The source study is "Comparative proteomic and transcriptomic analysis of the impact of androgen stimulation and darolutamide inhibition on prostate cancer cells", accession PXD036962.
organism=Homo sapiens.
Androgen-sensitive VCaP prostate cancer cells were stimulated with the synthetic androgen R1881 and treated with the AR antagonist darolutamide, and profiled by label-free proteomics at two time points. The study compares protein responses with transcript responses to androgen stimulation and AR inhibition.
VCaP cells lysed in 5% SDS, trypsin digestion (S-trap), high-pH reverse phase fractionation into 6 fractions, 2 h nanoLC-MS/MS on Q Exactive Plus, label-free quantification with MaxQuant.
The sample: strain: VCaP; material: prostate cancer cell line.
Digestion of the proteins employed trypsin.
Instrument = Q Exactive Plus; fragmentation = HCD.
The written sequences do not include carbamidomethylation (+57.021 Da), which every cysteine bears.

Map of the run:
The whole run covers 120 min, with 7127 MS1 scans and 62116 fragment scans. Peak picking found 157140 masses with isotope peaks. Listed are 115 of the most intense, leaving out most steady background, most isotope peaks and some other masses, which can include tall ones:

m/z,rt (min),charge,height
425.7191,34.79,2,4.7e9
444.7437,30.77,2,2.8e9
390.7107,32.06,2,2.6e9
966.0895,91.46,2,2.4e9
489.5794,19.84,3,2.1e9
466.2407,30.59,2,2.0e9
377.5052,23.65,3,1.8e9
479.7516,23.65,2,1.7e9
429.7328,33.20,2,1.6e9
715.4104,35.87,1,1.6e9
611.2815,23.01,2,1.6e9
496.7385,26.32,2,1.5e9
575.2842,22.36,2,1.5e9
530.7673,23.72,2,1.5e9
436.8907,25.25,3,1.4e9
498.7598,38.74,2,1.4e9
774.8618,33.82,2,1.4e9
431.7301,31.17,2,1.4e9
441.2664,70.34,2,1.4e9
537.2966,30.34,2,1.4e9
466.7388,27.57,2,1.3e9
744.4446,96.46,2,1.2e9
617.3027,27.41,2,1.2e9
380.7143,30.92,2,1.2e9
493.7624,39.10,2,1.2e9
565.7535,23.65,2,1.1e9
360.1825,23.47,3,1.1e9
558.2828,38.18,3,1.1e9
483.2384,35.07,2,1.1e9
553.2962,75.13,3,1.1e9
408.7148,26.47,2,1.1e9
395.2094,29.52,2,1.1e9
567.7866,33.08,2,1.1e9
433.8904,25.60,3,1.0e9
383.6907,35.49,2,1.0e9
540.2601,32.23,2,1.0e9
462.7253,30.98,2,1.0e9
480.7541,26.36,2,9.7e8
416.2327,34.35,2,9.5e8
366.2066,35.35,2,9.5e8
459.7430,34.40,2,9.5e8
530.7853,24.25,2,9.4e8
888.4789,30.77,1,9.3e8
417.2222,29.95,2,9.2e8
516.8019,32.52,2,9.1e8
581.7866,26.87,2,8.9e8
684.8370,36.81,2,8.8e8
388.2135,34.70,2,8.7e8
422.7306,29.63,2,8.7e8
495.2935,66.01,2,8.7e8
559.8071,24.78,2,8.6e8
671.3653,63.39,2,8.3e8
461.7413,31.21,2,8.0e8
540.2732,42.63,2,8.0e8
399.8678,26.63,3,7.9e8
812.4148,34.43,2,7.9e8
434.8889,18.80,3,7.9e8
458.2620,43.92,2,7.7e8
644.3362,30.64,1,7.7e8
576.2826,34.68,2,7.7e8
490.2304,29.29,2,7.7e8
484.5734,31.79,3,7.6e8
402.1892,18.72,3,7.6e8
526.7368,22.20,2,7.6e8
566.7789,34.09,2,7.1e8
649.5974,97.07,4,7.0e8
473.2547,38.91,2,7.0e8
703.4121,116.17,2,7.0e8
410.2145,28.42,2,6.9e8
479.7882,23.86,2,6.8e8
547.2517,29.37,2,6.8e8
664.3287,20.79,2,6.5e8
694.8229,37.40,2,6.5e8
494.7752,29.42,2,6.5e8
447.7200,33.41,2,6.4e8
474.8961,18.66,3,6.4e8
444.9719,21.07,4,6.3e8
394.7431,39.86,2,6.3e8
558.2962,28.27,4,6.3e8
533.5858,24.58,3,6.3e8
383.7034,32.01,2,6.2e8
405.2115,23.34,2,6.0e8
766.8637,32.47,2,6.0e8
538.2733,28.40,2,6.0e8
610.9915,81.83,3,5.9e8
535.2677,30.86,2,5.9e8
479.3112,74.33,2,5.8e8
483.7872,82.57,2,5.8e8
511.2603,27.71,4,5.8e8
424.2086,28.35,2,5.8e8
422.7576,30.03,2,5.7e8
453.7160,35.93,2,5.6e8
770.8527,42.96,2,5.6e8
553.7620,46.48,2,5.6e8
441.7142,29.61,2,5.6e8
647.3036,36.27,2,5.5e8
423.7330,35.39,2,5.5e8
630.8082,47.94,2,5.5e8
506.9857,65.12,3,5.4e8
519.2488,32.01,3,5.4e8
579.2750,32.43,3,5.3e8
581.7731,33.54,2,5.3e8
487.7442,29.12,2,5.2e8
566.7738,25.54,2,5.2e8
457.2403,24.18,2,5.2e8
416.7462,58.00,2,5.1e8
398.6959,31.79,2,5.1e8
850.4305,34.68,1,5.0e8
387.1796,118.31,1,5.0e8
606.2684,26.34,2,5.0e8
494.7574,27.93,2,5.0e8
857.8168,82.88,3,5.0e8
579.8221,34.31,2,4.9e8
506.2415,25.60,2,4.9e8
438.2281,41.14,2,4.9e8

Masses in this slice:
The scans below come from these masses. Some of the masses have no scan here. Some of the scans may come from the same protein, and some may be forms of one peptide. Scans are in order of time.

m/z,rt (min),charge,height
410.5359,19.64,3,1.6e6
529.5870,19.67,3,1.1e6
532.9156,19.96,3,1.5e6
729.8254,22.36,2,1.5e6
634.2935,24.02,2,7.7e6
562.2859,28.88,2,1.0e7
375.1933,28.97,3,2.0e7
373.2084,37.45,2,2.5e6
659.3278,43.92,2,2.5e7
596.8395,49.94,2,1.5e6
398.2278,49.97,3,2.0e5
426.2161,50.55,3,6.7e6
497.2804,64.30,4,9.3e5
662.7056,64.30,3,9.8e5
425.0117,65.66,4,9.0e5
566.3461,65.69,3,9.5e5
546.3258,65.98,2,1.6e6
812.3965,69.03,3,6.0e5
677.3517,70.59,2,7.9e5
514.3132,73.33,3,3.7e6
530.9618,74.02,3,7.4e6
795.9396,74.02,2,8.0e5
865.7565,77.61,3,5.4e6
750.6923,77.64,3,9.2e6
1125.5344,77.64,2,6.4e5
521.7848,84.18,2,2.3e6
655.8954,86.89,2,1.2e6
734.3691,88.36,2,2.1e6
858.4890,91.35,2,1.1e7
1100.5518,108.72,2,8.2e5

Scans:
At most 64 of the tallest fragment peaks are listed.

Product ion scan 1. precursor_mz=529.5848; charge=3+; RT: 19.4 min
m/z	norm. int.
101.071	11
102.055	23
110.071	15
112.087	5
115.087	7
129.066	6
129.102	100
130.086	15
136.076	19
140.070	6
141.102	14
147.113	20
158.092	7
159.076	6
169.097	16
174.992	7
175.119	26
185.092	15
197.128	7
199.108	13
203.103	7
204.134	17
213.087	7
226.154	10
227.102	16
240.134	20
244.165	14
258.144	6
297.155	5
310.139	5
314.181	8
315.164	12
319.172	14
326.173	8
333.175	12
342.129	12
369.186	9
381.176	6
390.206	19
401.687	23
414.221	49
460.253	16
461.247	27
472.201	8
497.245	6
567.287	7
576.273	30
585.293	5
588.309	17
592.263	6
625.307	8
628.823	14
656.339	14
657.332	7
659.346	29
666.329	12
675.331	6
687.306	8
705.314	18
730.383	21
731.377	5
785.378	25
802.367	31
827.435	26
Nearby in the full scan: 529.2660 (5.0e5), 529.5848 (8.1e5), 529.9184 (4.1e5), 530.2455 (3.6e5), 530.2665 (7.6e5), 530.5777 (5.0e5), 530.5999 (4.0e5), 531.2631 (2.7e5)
Sequences that fit:
* KGQPSSAEPEDAAGSR 99%
From: Tumor necrosis factor alpha-induced protein 2 (TNFAIP2, Q03169)
Identified fragments: imm Q (101.071); imm E (102.055); imm R-NH3 (112.087); y1-NH3+ (158.092); b2-NH3+ (169.097); y1+ (175.119); b3-NH3+ (297.155); b3+ (314.181); y3+ (319.172); internal PED (342.129); y4+ (390.206); y8++ (401.687); y5+ (461.247); internal PSSAE (472.201); b6-H2O+ (567.287); y6+ (576.273); b6+ (585.293); b7+ (656.339); y7-H2O+ (687.306); y7+ (705.314); b8+ (785.378); y8+ (802.367)

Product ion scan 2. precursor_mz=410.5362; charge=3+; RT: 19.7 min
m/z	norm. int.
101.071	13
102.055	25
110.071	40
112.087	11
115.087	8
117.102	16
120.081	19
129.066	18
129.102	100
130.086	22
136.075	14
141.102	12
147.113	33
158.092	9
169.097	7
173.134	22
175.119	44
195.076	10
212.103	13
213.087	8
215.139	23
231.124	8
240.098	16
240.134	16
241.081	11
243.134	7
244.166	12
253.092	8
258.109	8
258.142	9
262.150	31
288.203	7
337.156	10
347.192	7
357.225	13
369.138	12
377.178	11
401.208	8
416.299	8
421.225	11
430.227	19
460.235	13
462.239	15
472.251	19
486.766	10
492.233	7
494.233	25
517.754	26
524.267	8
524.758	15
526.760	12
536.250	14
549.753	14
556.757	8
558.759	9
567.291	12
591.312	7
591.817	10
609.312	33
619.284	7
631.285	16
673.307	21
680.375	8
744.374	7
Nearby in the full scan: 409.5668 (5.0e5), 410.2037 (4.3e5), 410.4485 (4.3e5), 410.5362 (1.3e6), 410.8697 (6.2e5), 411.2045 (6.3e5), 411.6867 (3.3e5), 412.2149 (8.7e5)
Sequences that fit:
* IEGEKHDM(ox)VR 99%
From: Beta-catenin-like protein 1 (CTNNBL1, Q8WYA6)
Identified fragments: imm E (102.055); imm H (110.071); imm R-NH3 (112.087); y1-NH3+ (158.092); y1+ (175.119); a2+ (215.139); b2+ (243.134); y5++ (337.156); y3-CH4SO+ (357.225); y6++ (401.208); y3+ (421.225); y8-CH4SO++ (462.239); y4-CH4SO+ (472.251); y8++ (494.233); y9-CH4SO++ (526.760); y4+ (536.250); y9-H2O++ (549.753); y9++ (558.759); y5-CH4SO+ (609.312); y5+ (673.307)

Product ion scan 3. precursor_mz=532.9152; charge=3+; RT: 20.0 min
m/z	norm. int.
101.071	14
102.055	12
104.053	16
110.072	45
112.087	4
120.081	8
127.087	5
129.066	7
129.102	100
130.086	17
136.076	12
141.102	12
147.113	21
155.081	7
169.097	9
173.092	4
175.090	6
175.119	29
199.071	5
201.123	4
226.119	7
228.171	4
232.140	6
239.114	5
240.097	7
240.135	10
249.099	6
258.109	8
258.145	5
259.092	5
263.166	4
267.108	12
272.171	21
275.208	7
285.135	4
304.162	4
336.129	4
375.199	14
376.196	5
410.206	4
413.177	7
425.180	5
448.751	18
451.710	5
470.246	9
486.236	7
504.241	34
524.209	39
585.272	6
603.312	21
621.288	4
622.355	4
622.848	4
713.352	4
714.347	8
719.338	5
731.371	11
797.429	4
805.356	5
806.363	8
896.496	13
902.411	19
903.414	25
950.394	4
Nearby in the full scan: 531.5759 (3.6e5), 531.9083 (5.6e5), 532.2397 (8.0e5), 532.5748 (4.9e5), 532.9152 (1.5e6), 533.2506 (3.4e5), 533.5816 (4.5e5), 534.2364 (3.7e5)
Sequences that fit:
* VKESM(ox)QM(ox)QVEAER 99%
From: Stomatin-like protein 2, mitochondrial (STOML2, Q9UJZ1)
Identified fragments: imm Q (101.071); imm E (102.055); imm M (104.053); imm R-NH3 (112.087); y1+ (175.119); b2+ (228.171); y2+ (304.162); y3+ (375.199); b7-NH3++ (425.180); y4-H2O+ (486.236); y4+ (504.241); y5+ (603.312); y6-H2O+ (713.352); y6-NH3+ (714.347); b6+ (719.338); y6+ (731.371)
Looks chimeric with: HEEQPAPGYDTHGR (3+, m/z 531.91): y2+ (232.140); b2+ (267.108); y4+ (470.246); b4+ (524.209); y5+ (585.272); y7+ (805.356); y8+ (902.411)

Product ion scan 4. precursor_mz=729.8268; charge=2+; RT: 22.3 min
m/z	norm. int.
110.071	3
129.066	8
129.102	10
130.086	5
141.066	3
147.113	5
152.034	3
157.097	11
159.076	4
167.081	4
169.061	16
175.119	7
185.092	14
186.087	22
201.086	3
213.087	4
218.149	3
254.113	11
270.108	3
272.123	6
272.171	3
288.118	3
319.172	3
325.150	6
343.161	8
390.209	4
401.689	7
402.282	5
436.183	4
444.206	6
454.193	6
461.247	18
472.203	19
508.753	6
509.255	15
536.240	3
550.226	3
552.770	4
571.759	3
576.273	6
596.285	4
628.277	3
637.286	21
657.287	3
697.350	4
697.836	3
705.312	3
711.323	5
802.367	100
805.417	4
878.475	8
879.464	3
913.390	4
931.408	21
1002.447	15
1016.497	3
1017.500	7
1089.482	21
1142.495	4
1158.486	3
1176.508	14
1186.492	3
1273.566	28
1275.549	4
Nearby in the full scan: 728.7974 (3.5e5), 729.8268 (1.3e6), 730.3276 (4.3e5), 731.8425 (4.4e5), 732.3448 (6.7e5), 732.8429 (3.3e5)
Against scan 1, this peptide measures about 128.09 Da lighter. Shared peaks include scan 1's y1+, y3+, y4+, y5+, y6+, y7+, y8+ and y8++. Shifted by that mass: that scan's b3+ to 186.087 (b2+ here), b8+ to 657.287 (b7+ here).
Sequences that fit:
* GQPSSAEPEDAAGSR 99%
From: Tumor necrosis factor alpha-induced protein 2 (TNFAIP2, Q03169)
Identified fragments: internal AG (129.066); internal SA-H2O (141.066); internal PS-CO (157.097); internal SA (159.076); internal PS-H2O (167.081); b2-NH3+ (169.061); y1+ (175.119); internal PS (185.092); b2+ (186.087); internal AE (201.086); internal PSS-H2O (254.113); internal SAE-H2O (270.108); internal PSS (272.123); internal SAE (288.118); y3+ (319.172); internal PSSA (343.161); y4+ (390.209); y8++ (401.689); y5+ (461.247); internal PSSAE (472.203); y11-H2O++ (536.240); y6+ (576.273); y13-H2O++ (628.277); y13++ (637.286); b7+ (657.287); y7+ (705.312); y8+ (802.367); y9+ (931.408); y10+ (1002.447); y11+ (1089.482); y12+ (1176.508); y13+ (1273.566)

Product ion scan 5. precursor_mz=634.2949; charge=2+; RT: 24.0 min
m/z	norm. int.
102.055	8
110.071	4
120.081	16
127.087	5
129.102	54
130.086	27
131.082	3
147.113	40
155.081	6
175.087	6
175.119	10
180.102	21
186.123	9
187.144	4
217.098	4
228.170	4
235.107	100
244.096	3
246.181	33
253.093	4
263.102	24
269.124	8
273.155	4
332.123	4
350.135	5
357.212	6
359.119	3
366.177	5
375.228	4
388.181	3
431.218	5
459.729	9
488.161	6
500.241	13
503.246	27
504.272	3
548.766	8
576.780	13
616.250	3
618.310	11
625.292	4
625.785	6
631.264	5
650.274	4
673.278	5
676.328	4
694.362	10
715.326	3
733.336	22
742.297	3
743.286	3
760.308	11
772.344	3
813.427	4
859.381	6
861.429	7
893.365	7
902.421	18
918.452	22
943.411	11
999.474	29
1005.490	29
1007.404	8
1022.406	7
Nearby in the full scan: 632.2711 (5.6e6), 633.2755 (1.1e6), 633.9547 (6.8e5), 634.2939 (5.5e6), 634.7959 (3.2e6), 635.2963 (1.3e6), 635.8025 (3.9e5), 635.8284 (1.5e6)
Sequences that fit:
* DFSGKDNEEVK 99%
From: Trafficking protein particle complex subunit 8 (TRAPPC8, Q9Y2L5)
Identified fragments: imm E (102.055); imm F (120.081); y1-H2O+ (129.102); y1-NH3+ (130.086); y1+ (147.113); internal GK (186.123); y2-H2O+ (228.170); a2+ (235.107); y2+ (246.181); b2+ (263.102); internal SGK (273.155); b3-H2O+ (332.123); b3+ (350.135); y3-H2O+ (357.212); internal DNE (359.119); y3+ (375.228); internal SGKD (388.181); y7++ (431.218); y8++ (459.729); internal DNEE (488.161); y9++ (503.246); y10++ (576.780); y5+ (618.310); prec-H2O++ (625.292); prec-NH3++ (625.785); b6+ (650.274); y6-H2O+ (715.326); y6+ (733.336); y7+ (861.429); b8+ (893.365); y8+ (918.452); y9+ (1005.490); b9+ (1022.406)

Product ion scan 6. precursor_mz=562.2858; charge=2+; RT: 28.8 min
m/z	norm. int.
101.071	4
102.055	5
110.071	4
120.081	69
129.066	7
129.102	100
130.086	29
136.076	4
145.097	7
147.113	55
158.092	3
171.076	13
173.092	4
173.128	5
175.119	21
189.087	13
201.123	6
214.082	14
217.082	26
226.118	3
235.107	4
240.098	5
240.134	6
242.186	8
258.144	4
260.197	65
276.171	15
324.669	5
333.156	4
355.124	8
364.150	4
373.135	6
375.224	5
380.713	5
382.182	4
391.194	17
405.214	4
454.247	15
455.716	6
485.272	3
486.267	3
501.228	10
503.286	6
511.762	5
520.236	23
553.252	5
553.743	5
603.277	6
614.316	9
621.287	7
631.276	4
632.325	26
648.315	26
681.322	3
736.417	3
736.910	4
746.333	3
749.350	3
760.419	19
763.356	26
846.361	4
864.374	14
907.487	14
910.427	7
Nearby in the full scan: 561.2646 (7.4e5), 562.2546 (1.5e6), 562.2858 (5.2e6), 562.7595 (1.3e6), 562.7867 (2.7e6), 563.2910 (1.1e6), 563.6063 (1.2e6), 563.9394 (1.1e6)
Sequences that fit:
* TDFKEQDIK 99%
From: E3 ubiquitin-protein ligase listerin (LTN1, O94822)
Identified fragments: imm Q (101.071); imm E (102.055); imm F (120.081); y1-H2O+ (129.102); y1-NH3+ (130.086); y1+ (147.113); a2+ (189.087); b2+ (217.082); internal KE-H2O (240.134); y2-H2O+ (242.186); internal KE (258.144); y2+ (260.197); internal FK (276.171); internal EQD-H2O (355.124); b3+ (364.150); internal EQD (373.135); y3+ (375.224); y6++ (380.713); internal FKE (405.214); y7++ (454.247); y4-H2O+ (485.272); internal KEQD (501.228); y4+ (503.286); y8++ (511.762); internal DFKE (520.236); b5-H2O+ (603.277); y5-H2O+ (614.316); b5+ (621.287); y5+ (632.325); b6+ (749.350); y6+ (760.419); b7-H2O+ (846.361); b7+ (864.374); y7+ (907.487)

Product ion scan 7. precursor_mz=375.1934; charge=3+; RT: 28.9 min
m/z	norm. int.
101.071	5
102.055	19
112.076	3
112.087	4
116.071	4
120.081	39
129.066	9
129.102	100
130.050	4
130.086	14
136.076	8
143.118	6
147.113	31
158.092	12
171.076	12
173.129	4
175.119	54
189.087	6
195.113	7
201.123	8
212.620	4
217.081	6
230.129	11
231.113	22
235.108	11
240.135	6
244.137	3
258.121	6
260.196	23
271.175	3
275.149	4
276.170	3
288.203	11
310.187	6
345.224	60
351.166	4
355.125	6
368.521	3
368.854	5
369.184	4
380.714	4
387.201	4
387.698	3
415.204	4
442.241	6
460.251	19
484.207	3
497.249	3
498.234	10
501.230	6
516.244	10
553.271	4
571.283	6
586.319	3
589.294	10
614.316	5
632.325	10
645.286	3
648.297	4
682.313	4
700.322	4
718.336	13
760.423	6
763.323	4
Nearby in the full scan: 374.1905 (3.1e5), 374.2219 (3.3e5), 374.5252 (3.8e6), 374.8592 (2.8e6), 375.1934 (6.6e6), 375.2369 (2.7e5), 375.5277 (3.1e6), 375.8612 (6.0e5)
Same neutral mass as scan 6, at another charge and at about the same time. Recurring here: that scan's b2+, y1+, y2+, y5+, y6+ and y6++.
Sequences that fit:
* TDFKEQDIK 99%
From: E3 ubiquitin-protein ligase listerin (LTN1, O94822)
Identified fragments: imm Q (101.071); imm E (102.055); imm F (120.081); y1-H2O+ (129.102); y1-NH3+ (130.086); y1+ (147.113); a2+ (189.087); b2+ (217.081); y2+ (260.196); y6++ (380.714); internal KEQD (501.230); y5-H2O+ (614.316); y5+ (632.325); y6+ (760.423)

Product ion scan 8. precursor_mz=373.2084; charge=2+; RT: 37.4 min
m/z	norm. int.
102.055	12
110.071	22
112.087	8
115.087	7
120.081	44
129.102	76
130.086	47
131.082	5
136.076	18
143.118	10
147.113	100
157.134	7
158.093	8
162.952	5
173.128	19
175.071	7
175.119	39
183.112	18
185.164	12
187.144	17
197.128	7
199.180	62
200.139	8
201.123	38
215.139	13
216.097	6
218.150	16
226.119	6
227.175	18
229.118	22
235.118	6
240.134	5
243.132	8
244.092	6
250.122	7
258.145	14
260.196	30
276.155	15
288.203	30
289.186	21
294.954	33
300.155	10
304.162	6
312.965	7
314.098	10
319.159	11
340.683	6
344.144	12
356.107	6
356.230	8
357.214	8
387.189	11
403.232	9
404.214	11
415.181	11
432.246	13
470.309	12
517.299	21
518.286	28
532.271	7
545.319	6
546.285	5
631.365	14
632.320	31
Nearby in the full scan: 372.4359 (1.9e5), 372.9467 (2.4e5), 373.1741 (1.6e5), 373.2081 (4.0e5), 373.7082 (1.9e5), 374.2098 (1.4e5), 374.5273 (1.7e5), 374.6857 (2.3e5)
Sequences that fit:
* LDLDAAK 99%
From: Endophilin-B1 (SH3GLB1, Q9Y371)
Identified fragments: y1-H2O+ (129.102); y1-NH3+ (130.086); y1+ (147.113); y2-H2O+ (200.139); a2+ (201.123); y2+ (218.150); b2+ (229.118); y3+ (289.186); internal LDA (300.155); internal DLD (344.144); y4-NH3+ (387.189); y4+ (404.214); internal DLDA (415.181); y5+ (517.299); y6+ (632.320)

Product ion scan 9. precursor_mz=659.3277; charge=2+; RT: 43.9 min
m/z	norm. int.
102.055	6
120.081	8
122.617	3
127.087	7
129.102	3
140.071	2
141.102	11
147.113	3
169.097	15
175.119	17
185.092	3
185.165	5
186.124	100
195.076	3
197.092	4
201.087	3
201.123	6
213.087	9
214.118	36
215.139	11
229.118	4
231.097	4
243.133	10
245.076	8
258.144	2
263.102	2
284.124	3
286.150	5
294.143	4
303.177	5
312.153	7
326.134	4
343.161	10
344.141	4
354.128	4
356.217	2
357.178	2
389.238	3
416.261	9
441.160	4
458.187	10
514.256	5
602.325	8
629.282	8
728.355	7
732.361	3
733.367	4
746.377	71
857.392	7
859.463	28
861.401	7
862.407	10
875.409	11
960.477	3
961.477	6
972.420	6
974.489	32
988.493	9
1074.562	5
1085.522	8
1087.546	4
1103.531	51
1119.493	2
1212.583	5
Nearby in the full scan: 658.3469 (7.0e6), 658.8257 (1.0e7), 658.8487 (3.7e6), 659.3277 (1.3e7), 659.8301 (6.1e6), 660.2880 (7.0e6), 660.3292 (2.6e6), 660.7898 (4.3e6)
Sequences that fit:
* ETVLENNELEK 90%
From: E3 ubiquitin-protein ligase listerin (LTN1, O94822)
Identified fragments: a1+ (102.055); y1-H2O+ (129.102); y1+ (147.113); b2-H2O+ (213.087); b2+ (231.097); y2-H2O+ (258.144); b3-H2O+ (312.153); internal LEN (357.178); y3+ (389.238); y6-H2O+ (728.355); y7-H2O+ (857.392); y7+ (875.409); y8+ (988.493)
Looks chimeric with: NVEDLSGGELQR (2+, m/z 658.83): y1+ (175.119); b2+ (214.118); y2+ (303.177); b3+ (343.161); y3+ (416.261); b4+ (458.187); y5+ (602.325); y7+ (746.377); y8+ (859.463); y9+ (974.489); y10+ (1103.531)

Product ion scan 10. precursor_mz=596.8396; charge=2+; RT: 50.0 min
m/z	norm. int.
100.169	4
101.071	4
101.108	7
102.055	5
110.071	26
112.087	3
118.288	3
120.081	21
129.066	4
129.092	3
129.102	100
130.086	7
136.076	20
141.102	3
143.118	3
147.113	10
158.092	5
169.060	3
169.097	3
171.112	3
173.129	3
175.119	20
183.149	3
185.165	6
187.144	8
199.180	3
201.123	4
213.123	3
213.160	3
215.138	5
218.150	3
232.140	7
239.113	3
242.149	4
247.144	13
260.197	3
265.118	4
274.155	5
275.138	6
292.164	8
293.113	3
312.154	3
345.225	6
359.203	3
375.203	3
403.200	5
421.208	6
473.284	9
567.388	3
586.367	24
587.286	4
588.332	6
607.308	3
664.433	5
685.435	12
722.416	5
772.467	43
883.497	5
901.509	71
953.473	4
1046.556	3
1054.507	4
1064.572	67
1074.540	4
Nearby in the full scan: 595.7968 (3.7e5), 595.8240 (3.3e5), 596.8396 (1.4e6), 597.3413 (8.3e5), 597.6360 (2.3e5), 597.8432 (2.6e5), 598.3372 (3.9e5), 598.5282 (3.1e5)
Sequences that fit:
* KYESVLQLGR 99%
From: Arfaptin-2 (ARFIP2, P53365)
Identified fragments: imm Q (101.071); a1+ (101.108); imm E (102.055); imm R-NH3 (112.087); imm Y (136.076); internal LG-CO (143.118); y1-NH3+ (158.092); internal LG (171.112); y1+ (175.119); internal VL-CO (185.165); internal VL (213.160); y2+ (232.140); internal LQ (242.149); internal YE-CO (265.118); b2-H2O+ (274.155); b2-NH3+ (275.138); b2+ (292.164); internal YE (293.113); y3+ (345.225); b3-H2O+ (403.200); b3+ (421.208); y4+ (473.284); y5+ (586.367); b5+ (607.308); y6+ (685.435); y7+ (772.467); y8-H2O+ (883.497); y8+ (901.509); y9-H2O+ (1046.556); y9+ (1064.572)

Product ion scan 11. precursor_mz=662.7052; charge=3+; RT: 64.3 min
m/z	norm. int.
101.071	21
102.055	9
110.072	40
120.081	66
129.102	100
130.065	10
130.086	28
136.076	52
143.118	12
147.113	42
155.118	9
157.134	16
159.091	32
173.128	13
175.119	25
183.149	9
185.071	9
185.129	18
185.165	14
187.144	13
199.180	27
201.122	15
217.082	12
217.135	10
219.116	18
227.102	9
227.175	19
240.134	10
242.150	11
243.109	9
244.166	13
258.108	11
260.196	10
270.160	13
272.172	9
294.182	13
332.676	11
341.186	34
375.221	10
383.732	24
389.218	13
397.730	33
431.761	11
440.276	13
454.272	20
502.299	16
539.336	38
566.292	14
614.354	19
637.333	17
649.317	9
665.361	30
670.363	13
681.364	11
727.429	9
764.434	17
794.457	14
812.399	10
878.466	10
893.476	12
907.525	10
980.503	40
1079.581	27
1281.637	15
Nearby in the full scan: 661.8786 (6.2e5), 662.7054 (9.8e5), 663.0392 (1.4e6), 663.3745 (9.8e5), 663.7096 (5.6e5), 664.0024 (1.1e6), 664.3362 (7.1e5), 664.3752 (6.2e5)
Sequences that fit:
* KTLSHNLLVSEVYNQLK 99%
From: Cullin-4B (CUL4B, Q13620)
Identified fragments: imm Q (101.071); imm E (102.055); imm H (110.072); y1-H2O+ (129.102); y1-NH3+ (130.086); imm Y (136.076); y1+ (147.113); y2+ (260.196); b6-NH3++ (332.676); b6++ (341.186); b7-NH3++ (389.218); b7++ (397.730); b8++ (454.272); y4+ (502.299); y5+ (665.361); b6+ (681.364); y6+ (764.434); b7+ (794.457); y7+ (893.476); b8+ (907.525); y8+ (980.503); y9+ (1079.581)

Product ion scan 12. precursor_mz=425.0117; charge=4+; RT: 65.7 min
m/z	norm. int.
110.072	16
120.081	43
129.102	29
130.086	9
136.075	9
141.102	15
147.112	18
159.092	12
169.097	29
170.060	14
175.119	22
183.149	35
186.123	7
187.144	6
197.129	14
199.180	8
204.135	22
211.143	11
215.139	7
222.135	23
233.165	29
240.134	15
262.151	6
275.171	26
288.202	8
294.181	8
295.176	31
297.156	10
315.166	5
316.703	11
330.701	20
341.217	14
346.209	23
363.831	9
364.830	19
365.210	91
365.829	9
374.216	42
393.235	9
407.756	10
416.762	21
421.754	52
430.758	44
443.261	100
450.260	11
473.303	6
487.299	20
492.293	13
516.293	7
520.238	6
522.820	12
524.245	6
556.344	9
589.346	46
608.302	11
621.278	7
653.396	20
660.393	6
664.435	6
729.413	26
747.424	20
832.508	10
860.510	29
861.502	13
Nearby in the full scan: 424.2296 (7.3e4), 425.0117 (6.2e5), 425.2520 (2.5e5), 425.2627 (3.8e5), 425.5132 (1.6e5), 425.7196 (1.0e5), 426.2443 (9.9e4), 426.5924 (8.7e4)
Sequences that fit:
* RVHGPLSLLAPLPAAGK 99%
From: Zinc finger protein 579 (ZNF579, Q8NAF0)
Identified fragments: imm H (110.072); b2-NH3++ (120.081); y1-H2O+ (129.102); y1-NH3+ (130.086); internal AP-CO (141.102); y1+ (147.112); internal AP (169.097); internal PL-CO (183.149); y2-H2O+ (186.123); y2+ (204.135); internal PL (211.143); y5++ (222.135); internal PAA (240.134); y3+ (275.171); internal PAAG (297.156); b6++ (330.701); y4+ (346.209); b7-H2O++ (365.210); b7++ (374.216); b3+ (393.235); b8-H2O++ (421.754); b8++ (430.758); y5+ (443.261); b4+ (450.260); b9++ (487.299); b10++ (522.820); y6+ (556.344); y7+ (653.396); b6+ (660.393); b7-H2O+ (729.413); b7+ (747.424); b8+ (860.510)

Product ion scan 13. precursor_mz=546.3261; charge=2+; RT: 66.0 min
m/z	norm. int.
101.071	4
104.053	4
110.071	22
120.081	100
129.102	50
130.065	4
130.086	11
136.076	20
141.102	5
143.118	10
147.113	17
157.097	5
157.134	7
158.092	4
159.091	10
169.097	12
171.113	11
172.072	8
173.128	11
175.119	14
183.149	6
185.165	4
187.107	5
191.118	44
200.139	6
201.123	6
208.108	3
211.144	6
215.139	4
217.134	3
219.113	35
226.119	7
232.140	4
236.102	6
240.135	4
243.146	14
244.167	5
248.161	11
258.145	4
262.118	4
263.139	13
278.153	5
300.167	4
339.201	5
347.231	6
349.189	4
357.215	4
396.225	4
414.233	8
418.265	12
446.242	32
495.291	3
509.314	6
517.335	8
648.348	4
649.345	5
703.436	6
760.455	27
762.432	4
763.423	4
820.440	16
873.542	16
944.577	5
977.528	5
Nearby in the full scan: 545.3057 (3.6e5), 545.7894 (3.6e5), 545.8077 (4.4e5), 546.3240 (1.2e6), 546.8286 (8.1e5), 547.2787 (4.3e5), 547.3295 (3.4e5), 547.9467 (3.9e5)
Sequences that fit:
* FALGSVVAVTK 99%
From: Exosome complex component 10 (EXOSC10, Q01780)
Identified fragments: imm F (120.081); y1-H2O+ (129.102); y1-NH3+ (130.086); internal LG-CO (143.118); y1+ (147.113); internal SV-H2O (169.097); internal LG (171.113); internal VT-CO (173.128); internal SV (187.107); a2+ (191.118); internal VT (201.123); b2+ (219.113); internal LGS-H2O (240.135); y2+ (248.161); internal LGS (258.145); y3+ (347.231); internal LGSV (357.215); y4+ (418.265); y5+ (517.335); y7+ (703.436); y8+ (760.455); y9+ (873.542); y10+ (944.577)

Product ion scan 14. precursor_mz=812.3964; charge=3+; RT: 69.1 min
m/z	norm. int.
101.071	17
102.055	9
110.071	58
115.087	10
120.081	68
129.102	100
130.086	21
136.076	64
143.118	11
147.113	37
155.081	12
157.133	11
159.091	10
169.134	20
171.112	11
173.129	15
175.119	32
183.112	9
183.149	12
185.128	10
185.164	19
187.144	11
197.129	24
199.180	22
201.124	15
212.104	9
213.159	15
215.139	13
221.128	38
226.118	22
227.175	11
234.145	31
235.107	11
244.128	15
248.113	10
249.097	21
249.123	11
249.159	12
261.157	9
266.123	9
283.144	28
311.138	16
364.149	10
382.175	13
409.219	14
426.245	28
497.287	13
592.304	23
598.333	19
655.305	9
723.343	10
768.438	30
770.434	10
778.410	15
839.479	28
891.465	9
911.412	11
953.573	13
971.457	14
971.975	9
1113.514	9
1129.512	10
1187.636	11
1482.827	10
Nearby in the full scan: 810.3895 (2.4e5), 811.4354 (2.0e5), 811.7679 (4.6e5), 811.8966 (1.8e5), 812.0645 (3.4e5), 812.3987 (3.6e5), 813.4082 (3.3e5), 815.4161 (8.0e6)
Sequences that fit:
* TFDKYYTEQTQHILNSMVSK at M+2 65%
* TFDKYYTEQTQ(deam)HILNSMVSK at M+1 10%
* TFDKYYTEQ(deam)TQHILNSMVSK at M+1 10%
* something else 15%
From: Alpha-mannosidase 2x (MAN2A2, P49641)
Identified fragments (best match): imm Q (101.071); imm E (102.055); imm H (110.071); imm F (120.081); y1-H2O+ (129.102); y1-NH3+ (130.086); imm Y (136.076); y1+ (147.113); a2+ (221.128); y2+ (234.145); b2+ (249.123); b3+ (364.149); b5+ (655.305); y7+ (778.410); y16++ (971.457)

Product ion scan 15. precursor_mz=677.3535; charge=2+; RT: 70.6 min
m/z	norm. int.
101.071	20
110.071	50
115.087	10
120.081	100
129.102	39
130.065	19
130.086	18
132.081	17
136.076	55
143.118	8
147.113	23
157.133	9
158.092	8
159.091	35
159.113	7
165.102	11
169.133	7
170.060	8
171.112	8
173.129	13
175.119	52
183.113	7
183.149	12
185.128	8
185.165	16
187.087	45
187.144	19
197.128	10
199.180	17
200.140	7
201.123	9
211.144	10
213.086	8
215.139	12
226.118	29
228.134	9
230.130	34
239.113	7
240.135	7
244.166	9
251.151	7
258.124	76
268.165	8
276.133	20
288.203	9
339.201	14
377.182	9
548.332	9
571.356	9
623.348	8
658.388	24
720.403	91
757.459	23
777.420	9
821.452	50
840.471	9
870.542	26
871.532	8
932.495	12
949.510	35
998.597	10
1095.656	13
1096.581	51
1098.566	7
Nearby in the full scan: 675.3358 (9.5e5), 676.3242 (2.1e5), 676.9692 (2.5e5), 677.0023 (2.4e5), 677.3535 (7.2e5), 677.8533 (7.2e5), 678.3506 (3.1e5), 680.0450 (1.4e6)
Sequences that fit:
* AWFQTPYATIR 99%
From: Chromodomain Y-like protein 2 (CDYL2, Q8N8U2)
Identified fragments: imm Q (101.071); imm F (120.081); imm Y (136.076); y1-NH3+ (158.092); imm W (159.091); y1+ (175.119); internal TI-CO (187.144); internal TI-H2O (197.128); internal TI (215.139); a2+ (230.130); b2+ (258.124); internal FQ (276.133); y2+ (288.203); internal FQT (377.182); y5+ (623.348); y6+ (720.403); y7+ (821.452); y8+ (949.510); y9+ (1096.581)

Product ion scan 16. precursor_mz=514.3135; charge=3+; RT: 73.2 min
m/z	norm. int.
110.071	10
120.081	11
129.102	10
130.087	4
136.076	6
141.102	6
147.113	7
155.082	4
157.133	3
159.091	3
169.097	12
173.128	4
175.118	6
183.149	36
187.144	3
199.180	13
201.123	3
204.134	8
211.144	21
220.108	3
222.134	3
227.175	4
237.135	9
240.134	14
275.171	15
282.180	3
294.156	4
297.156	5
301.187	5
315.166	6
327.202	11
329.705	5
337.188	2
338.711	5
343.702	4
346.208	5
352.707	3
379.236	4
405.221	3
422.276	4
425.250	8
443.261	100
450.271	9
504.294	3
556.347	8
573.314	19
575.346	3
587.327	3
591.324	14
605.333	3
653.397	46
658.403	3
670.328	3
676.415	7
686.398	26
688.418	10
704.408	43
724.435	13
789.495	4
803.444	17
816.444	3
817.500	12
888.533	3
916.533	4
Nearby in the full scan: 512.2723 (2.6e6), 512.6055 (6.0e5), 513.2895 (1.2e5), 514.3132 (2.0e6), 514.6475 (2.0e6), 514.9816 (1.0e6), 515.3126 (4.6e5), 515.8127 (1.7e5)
Compared with scan 12, this peptide measures about 156.10 Da lighter. The peaks in common include scan 12's y1+, y2+, y3+, y4+, y5+, y5++, y6+ and y7+. Shifted by that mass: that scan's b3+ to 237.135 (b2+ here), b4+ to 294.156 (b3+ here), b6+ to 504.294 (b5+ here), b7+ to 591.324 (b6+ here), b8+ to 704.408 (b7+ here).
Sequences that fit:
* VHGPLSLLAPLPAAGK 99%
From: Zinc finger protein 579 (ZNF579, Q8NAF0)
Identified fragments: imm H (110.071); y1-H2O+ (129.102); y1-NH3+ (130.087); internal AP-CO (141.102); y1+ (147.113); internal GP (155.082); internal AP (169.097); internal LS-CO (173.128); internal PL-CO (183.149); internal LL-CO (199.180); internal LS (201.123); y2+ (204.134); internal PL (211.144); y5++ (222.134); internal LL (227.175); b2+ (237.135); internal PAA (240.134); y3+ (275.171); internal LAP (282.180); b3+ (294.156); internal PAAG (297.156); y7++ (327.202); b7-H2O++ (343.702); y4+ (346.208); b7++ (352.707); internal APLP (379.236); internal HGPL (405.221); y5+ (443.261); internal PLPAA (450.271); b5+ (504.294); y6+ (556.347); b6-H2O+ (573.314); b6+ (591.324); y7+ (653.397); a7+ (676.415); b7-H2O+ (686.398); b7+ (704.408); y8+ (724.435); a8+ (789.495); b8+ (817.500); b9+ (888.533)

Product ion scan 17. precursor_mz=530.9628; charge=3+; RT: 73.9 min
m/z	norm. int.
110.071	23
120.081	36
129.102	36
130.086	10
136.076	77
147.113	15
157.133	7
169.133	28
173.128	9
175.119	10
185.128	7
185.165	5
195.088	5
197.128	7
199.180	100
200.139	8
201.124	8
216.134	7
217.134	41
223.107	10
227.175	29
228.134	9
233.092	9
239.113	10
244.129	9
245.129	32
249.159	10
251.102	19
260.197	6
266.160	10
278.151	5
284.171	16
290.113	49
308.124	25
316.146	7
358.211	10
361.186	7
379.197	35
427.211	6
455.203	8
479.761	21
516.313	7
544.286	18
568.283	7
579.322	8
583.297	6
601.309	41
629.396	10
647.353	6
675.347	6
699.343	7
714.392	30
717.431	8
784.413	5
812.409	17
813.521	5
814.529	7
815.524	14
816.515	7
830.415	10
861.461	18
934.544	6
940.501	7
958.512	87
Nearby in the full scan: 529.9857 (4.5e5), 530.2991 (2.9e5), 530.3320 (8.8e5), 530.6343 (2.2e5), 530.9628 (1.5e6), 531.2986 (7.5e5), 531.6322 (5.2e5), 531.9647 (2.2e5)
Sequences that fit:
* LLYSGVPFLGPYHK 99%
From: Suppressor of tumorigenicity 14 protein (ST14, Q9Y5Y6)
Identified fragments: imm H (110.071); imm F (120.081); y1-H2O+ (129.102); y1-NH3+ (130.086); imm Y (136.076); y1+ (147.113); internal VP-CO (169.133); internal VP (197.128); a2+ (199.180); internal PF-CO (217.134); internal YS-CO (223.107); b2+ (227.175); internal YS-H2O (233.092); internal SGV (244.129); internal PF (245.129); internal YS (251.102); y2-H2O+ (266.160); y2+ (284.171); internal YSG-H2O (290.113); internal YSG (308.124); internal PFL (358.211); internal GPYH (455.203); y8++ (479.761); y4+ (544.286); y5+ (601.309); internal PFLGPY (675.347); y6+ (714.392); y7+ (861.461); y8+ (958.512)

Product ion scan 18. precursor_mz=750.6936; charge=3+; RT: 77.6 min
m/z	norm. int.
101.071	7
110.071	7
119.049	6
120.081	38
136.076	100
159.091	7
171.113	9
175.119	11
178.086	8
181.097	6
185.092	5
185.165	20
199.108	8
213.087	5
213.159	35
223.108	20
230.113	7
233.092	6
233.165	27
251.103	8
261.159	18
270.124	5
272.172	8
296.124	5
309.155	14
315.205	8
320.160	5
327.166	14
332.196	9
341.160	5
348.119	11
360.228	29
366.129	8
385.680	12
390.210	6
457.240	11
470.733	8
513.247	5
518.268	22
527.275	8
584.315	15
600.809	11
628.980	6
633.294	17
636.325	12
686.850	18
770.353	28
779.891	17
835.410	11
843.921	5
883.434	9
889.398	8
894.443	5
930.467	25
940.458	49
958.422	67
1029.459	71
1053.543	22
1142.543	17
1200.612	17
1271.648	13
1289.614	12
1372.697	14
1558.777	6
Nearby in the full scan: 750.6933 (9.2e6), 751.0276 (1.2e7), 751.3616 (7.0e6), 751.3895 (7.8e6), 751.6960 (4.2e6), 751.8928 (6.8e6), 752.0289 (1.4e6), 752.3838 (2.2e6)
Sequences that fit:
* YSDPTQWTAFLGLHDQSQR 99%
From: Suppressor of tumorigenicity 14 protein (ST14, Q9Y5Y6)
Identified fragments: imm Q (101.071); imm H (110.071); imm F (120.081); imm Y (136.076); imm W (159.091); internal LG (171.113); y1+ (175.119); internal PT-H2O (181.097); internal DP-CO (185.092); internal PT (199.108); internal DP (213.087); a2+ (223.108); internal TQ (230.113); b2-H2O+ (233.092); internal FL-CO (233.165); b2+ (251.103); internal FL (261.159); internal PTQ-H2O (309.155); internal TAF (320.160); internal PTQ (327.166); internal AFL (332.196); b3-H2O+ (348.119); b3+ (366.129); y6++ (385.680); y3+ (390.210); y8++ (470.733); internal PTQW (513.247); y4+ (518.268); y9++ (527.275); y10++ (600.809); y16+++ (628.980); y5+ (633.294); y11++ (636.325); y12++ (686.850); y6+ (770.353); y13++ (779.891); y14-NH3++ (835.410); y14++ (843.921); y7+ (883.434); y15++ (894.443); y8+ (940.458); y9+ (1053.543); y10+ (1200.612); y11+ (1271.648); y12+ (1372.697); y13+ (1558.777)

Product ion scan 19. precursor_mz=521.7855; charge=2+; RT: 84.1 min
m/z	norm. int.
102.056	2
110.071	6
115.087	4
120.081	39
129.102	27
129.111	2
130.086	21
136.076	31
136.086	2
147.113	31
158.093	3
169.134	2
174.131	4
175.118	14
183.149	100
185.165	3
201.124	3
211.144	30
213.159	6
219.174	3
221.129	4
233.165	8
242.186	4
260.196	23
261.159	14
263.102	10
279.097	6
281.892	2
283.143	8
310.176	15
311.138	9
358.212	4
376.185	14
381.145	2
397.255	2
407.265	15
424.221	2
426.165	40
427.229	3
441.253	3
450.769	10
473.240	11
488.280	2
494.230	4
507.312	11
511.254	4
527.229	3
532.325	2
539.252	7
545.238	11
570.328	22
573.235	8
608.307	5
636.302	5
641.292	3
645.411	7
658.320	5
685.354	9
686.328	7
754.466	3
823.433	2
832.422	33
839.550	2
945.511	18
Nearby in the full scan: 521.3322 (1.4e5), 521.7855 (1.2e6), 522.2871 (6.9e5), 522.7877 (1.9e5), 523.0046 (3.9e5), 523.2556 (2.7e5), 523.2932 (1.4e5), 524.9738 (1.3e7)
Sequences that fit:
* PLFDYFLK 99%
From: Isoleucine--tRNA ligase, cytoplasmic (IARS1, P41252)
Identified fragments: imm F (120.081); y1-H2O+ (129.102); y1-NH3+ (130.086); imm Y (136.076); y1+ (147.113); a2+ (183.149); b2+ (211.144); internal LF-CO (233.165); y2-H2O+ (242.186); y2+ (260.196); internal LF (261.159); internal FD (263.102); internal DY (279.097); internal YF-CO (283.143); internal YF (311.138); b3+ (358.212); internal LFD (376.185); y3+ (407.265); internal YFL (424.221); internal FDY (426.165); b4+ (473.240); internal LFDY (539.252); y4+ (570.328); internal FDYF (573.235); a5+ (608.307); b5+ (636.302); y5+ (685.354); y6+ (832.422); y7+ (945.511)

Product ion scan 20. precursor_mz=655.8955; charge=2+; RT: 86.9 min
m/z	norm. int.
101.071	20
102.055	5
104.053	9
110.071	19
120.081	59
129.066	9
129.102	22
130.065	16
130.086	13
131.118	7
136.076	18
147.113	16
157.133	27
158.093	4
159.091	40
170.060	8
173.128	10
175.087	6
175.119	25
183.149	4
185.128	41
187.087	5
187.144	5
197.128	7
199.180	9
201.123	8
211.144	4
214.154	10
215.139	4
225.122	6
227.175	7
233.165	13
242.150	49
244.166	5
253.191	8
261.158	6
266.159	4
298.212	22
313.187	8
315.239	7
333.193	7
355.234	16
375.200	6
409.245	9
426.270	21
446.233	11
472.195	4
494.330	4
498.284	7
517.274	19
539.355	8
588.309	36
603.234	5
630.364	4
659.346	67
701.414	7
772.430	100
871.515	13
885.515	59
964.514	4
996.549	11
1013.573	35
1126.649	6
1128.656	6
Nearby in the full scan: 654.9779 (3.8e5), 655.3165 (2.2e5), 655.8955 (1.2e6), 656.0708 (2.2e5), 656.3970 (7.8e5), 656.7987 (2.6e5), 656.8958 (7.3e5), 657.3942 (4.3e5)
Sequences that fit:
* ALIQILAAAAAER 99%
From: Poly(ADP-ribose) glycohydrolase (PARG, Q86W56)
Identified fragments: imm Q (101.071); imm E (102.055); a2+ (157.133); y1-NH3+ (158.093); y1+ (175.119); b2+ (185.128); internal LI-CO (199.180); internal IQ-CO (214.154); internal LI (227.175); internal IQ (242.150); b3+ (298.212); internal LIQ (355.234); y3+ (375.200); b4-NH3+ (409.245); b4+ (426.270); y4+ (446.233); y10-H2O++ (498.284); y5+ (517.274); b5+ (539.355); y6+ (588.309); y7+ (659.346); y8+ (772.430); y9+ (885.515); y10-NH3+ (996.549); y10+ (1013.573); y11+ (1126.649)

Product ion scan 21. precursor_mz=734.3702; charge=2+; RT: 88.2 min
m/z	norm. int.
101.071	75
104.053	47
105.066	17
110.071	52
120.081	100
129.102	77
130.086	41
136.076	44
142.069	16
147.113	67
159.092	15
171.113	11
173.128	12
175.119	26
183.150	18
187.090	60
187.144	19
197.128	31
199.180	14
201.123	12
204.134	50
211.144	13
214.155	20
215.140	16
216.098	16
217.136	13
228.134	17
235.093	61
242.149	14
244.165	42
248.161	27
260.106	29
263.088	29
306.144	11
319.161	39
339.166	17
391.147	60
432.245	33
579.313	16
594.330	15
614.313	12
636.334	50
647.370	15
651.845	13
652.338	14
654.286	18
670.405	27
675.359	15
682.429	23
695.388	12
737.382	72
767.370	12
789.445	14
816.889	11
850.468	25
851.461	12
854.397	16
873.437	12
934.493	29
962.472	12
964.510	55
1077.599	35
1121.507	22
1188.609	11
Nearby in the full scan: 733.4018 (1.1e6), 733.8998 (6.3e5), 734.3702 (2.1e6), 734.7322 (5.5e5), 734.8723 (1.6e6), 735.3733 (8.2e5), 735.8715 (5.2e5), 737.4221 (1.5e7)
Sequences that fit:
* QSVGNKSMSFPTGK 90%
From: Exosome complex component 10 (EXOSC10, Q01780)
Identified fragments: a1+ (101.071); imm M (104.053); imm F (120.081); y1-H2O+ (129.102); y1-NH3+ (130.086); y1+ (147.113); y2+ (204.134); b2+ (216.098); y6+ (636.334); y7+ (767.370); y8+ (854.397)

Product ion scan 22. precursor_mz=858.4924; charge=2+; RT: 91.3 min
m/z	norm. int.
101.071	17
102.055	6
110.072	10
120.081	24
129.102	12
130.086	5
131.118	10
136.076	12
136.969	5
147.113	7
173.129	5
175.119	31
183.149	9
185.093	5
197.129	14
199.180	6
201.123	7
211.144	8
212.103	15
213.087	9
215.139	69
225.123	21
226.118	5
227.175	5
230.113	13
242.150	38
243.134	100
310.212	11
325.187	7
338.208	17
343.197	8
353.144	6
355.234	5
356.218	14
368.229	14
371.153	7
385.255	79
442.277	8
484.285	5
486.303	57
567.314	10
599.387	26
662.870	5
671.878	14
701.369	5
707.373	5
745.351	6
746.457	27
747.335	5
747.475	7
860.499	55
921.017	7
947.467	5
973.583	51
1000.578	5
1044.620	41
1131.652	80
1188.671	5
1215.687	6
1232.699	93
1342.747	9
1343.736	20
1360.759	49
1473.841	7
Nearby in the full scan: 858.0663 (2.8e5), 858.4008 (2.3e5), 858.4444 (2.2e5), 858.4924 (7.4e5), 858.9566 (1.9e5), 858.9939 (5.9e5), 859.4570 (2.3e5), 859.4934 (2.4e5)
Sequences that fit:
* ELIQTSALNFLTPLR 99%
From: Endophilin-B1 (SH3GLB1, Q9Y371)
Identified fragments: imm Q (101.071); a1+ (102.055); imm F (120.081); y1+ (175.119); internal PL-CO (183.149); internal LI-CO (199.180); internal PL (211.144); internal QT-H2O (212.103); a2+ (215.139); b2-H2O+ (225.123); internal LI (227.175); internal QT (230.113); internal IQ (242.150); b2+ (243.134); internal IQT-H2O (325.187); b3-H2O+ (338.208); internal IQT (343.197); internal LIQ (355.234); b3+ (356.218); y3-NH3+ (368.229); y3+ (385.255); y4+ (486.303); b5-H2O+ (567.314); y5+ (599.387); y12-H2O++ (671.878); y6+ (746.457); y7+ (860.499); y8+ (973.583); y9+ (1044.620); y10+ (1131.652); y11+ (1232.699); y12-H2O+ (1342.747); y12-NH3+ (1343.736); y12+ (1360.759); y13+ (1473.841)

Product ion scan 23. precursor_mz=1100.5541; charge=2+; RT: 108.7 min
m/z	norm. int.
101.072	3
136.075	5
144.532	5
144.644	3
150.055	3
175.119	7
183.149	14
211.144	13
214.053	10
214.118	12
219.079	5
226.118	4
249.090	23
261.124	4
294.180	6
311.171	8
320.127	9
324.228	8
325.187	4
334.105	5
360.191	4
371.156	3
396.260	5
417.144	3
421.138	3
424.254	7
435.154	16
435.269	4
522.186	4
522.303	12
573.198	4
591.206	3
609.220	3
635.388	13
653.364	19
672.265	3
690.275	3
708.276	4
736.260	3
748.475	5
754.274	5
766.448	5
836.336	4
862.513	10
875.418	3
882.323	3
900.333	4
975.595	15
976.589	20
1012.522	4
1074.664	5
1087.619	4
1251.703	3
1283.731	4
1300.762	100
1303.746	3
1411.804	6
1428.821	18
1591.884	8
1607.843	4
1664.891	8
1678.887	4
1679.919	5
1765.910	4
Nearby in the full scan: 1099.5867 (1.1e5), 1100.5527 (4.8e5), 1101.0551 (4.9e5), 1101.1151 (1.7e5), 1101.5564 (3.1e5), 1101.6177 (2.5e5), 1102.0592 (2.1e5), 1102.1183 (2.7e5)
Sequences that fit:
* TM(ox)ADSSYQPEVLNILSFLR 99%
From: Fermitin family homolog 1 (FERMT1, Q9BQL6)
Identified fragments: imm Q (101.072); imm Y (136.075); y1+ (175.119); internal M(ox)A (219.079); internal QP (226.118); b2+ (249.090); b3+ (320.127); internal M(ox)AD (334.105); b4-CH4SO+ (371.156); b4-H2O+ (417.144); internal M(ox)ADS (421.138); b4+ (435.154); y3+ (435.269); b5+ (522.186); y4+ (522.303); b6-H2O+ (591.206); b6+ (609.220); y5+ (635.388); y6+ (748.475); b7-H2O+ (754.274); b8-CH4SO+ (836.336); y7+ (862.513); b8-H2O+ (882.323); b8+ (900.333); y8+ (975.595); y9+ (1074.664); y11-NH3+ (1283.731); y11+ (1300.762); y12-NH3+ (1411.804); y12+ (1428.821); y13+ (1591.884)

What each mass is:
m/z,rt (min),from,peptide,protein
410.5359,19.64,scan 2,IEGEKHDM(ox)VR,CTNNBL1
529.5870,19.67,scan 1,KGQPSSAEPEDAAGSR,TNFAIP2
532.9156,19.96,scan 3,VKESM(ox)QM(ox)QVEAER,STOML2
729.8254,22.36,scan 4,GQPSSAEPEDAAGSR,TNFAIP2
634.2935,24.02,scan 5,DFSGKDNEEVK,TRAPPC8
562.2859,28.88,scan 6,TDFKEQDIK,LTN1
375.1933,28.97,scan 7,TDFKEQDIK,LTN1
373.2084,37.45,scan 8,LDLDAAK,SH3GLB1
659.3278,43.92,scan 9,ETVLENNELEK,LTN1
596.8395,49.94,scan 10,KYESVLQLGR,ARFIP2
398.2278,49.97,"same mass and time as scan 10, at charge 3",KYESVLQLGR,ARFIP2
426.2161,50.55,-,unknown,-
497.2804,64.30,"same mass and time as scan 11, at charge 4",KTLSHNLLVSEVYNQLK,CUL4B
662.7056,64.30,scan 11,KTLSHNLLVSEVYNQLK,CUL4B
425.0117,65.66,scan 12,RVHGPLSLLAPLPAAGK,ZNF579
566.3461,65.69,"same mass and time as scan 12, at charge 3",RVHGPLSLLAPLPAAGK,ZNF579
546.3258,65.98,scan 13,FALGSVVAVTK,EXOSC10
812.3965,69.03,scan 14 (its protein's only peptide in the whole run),TFDKYYTEQTQHILNSMVSK at M+2 (uncertain),MAN2A2 (rests on one peptide)
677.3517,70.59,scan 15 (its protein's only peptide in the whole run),AWFQTPYATIR,CDYL2 (rests on one peptide)
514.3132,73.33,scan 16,VHGPLSLLAPLPAAGK,ZNF579
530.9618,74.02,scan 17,LLYSGVPFLGPYHK,ST14
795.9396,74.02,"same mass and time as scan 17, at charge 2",LLYSGVPFLGPYHK,ST14
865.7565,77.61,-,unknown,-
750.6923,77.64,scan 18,YSDPTQWTAFLGLHDQSQR,ST14
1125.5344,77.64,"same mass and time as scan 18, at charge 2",YSDPTQWTAFLGLHDQSQR,ST14
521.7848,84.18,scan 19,PLFDYFLK,IARS1
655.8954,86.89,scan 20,ALIQILAAAAAER,PARG
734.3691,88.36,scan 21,QSVGNKSMSFPTGK,EXOSC10
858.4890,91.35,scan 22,ELIQTSALNFLTPLR,SH3GLB1
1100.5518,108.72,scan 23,TM(ox)ADSSYQPEVLNILSFLR,FERMT1

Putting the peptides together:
- Scans 1 and 4: 2 peptides of Tumor necrosis factor alpha-induced protein 2 (TNFAIP2, Q03169). These scans cover residues 54-69 of its 654 residues.
- Scans 6, 7 and 9: 2 peptides of E3 ubiquitin-protein ligase listerin (LTN1, O94822). These scans cover residues 984-992 and 1015-1025 of its 1766 residues.
- Scans 8 and 22: 2 peptides of Endophilin-B1 (SH3GLB1, Q9Y371). These scans cover residues 134-148 and 170-176 of its 365 residues.
- Scans 12 and 16: 2 peptides of Zinc finger protein 579 (ZNF579, Q8NAF0). These scans cover residues 318-334 of its 562 residues.
- Scans 13 and 21: 2 peptides of Exosome complex component 10 (EXOSC10, Q01780). These scans cover residues 38-48 and 860-873 of its 885 residues.
- Scans 17 and 18: 2 peptides of Suppressor of tumorigenicity 14 protein (ST14, Q9Y5Y6). These scans cover residues 126-139 and 666-684 of its 855 residues.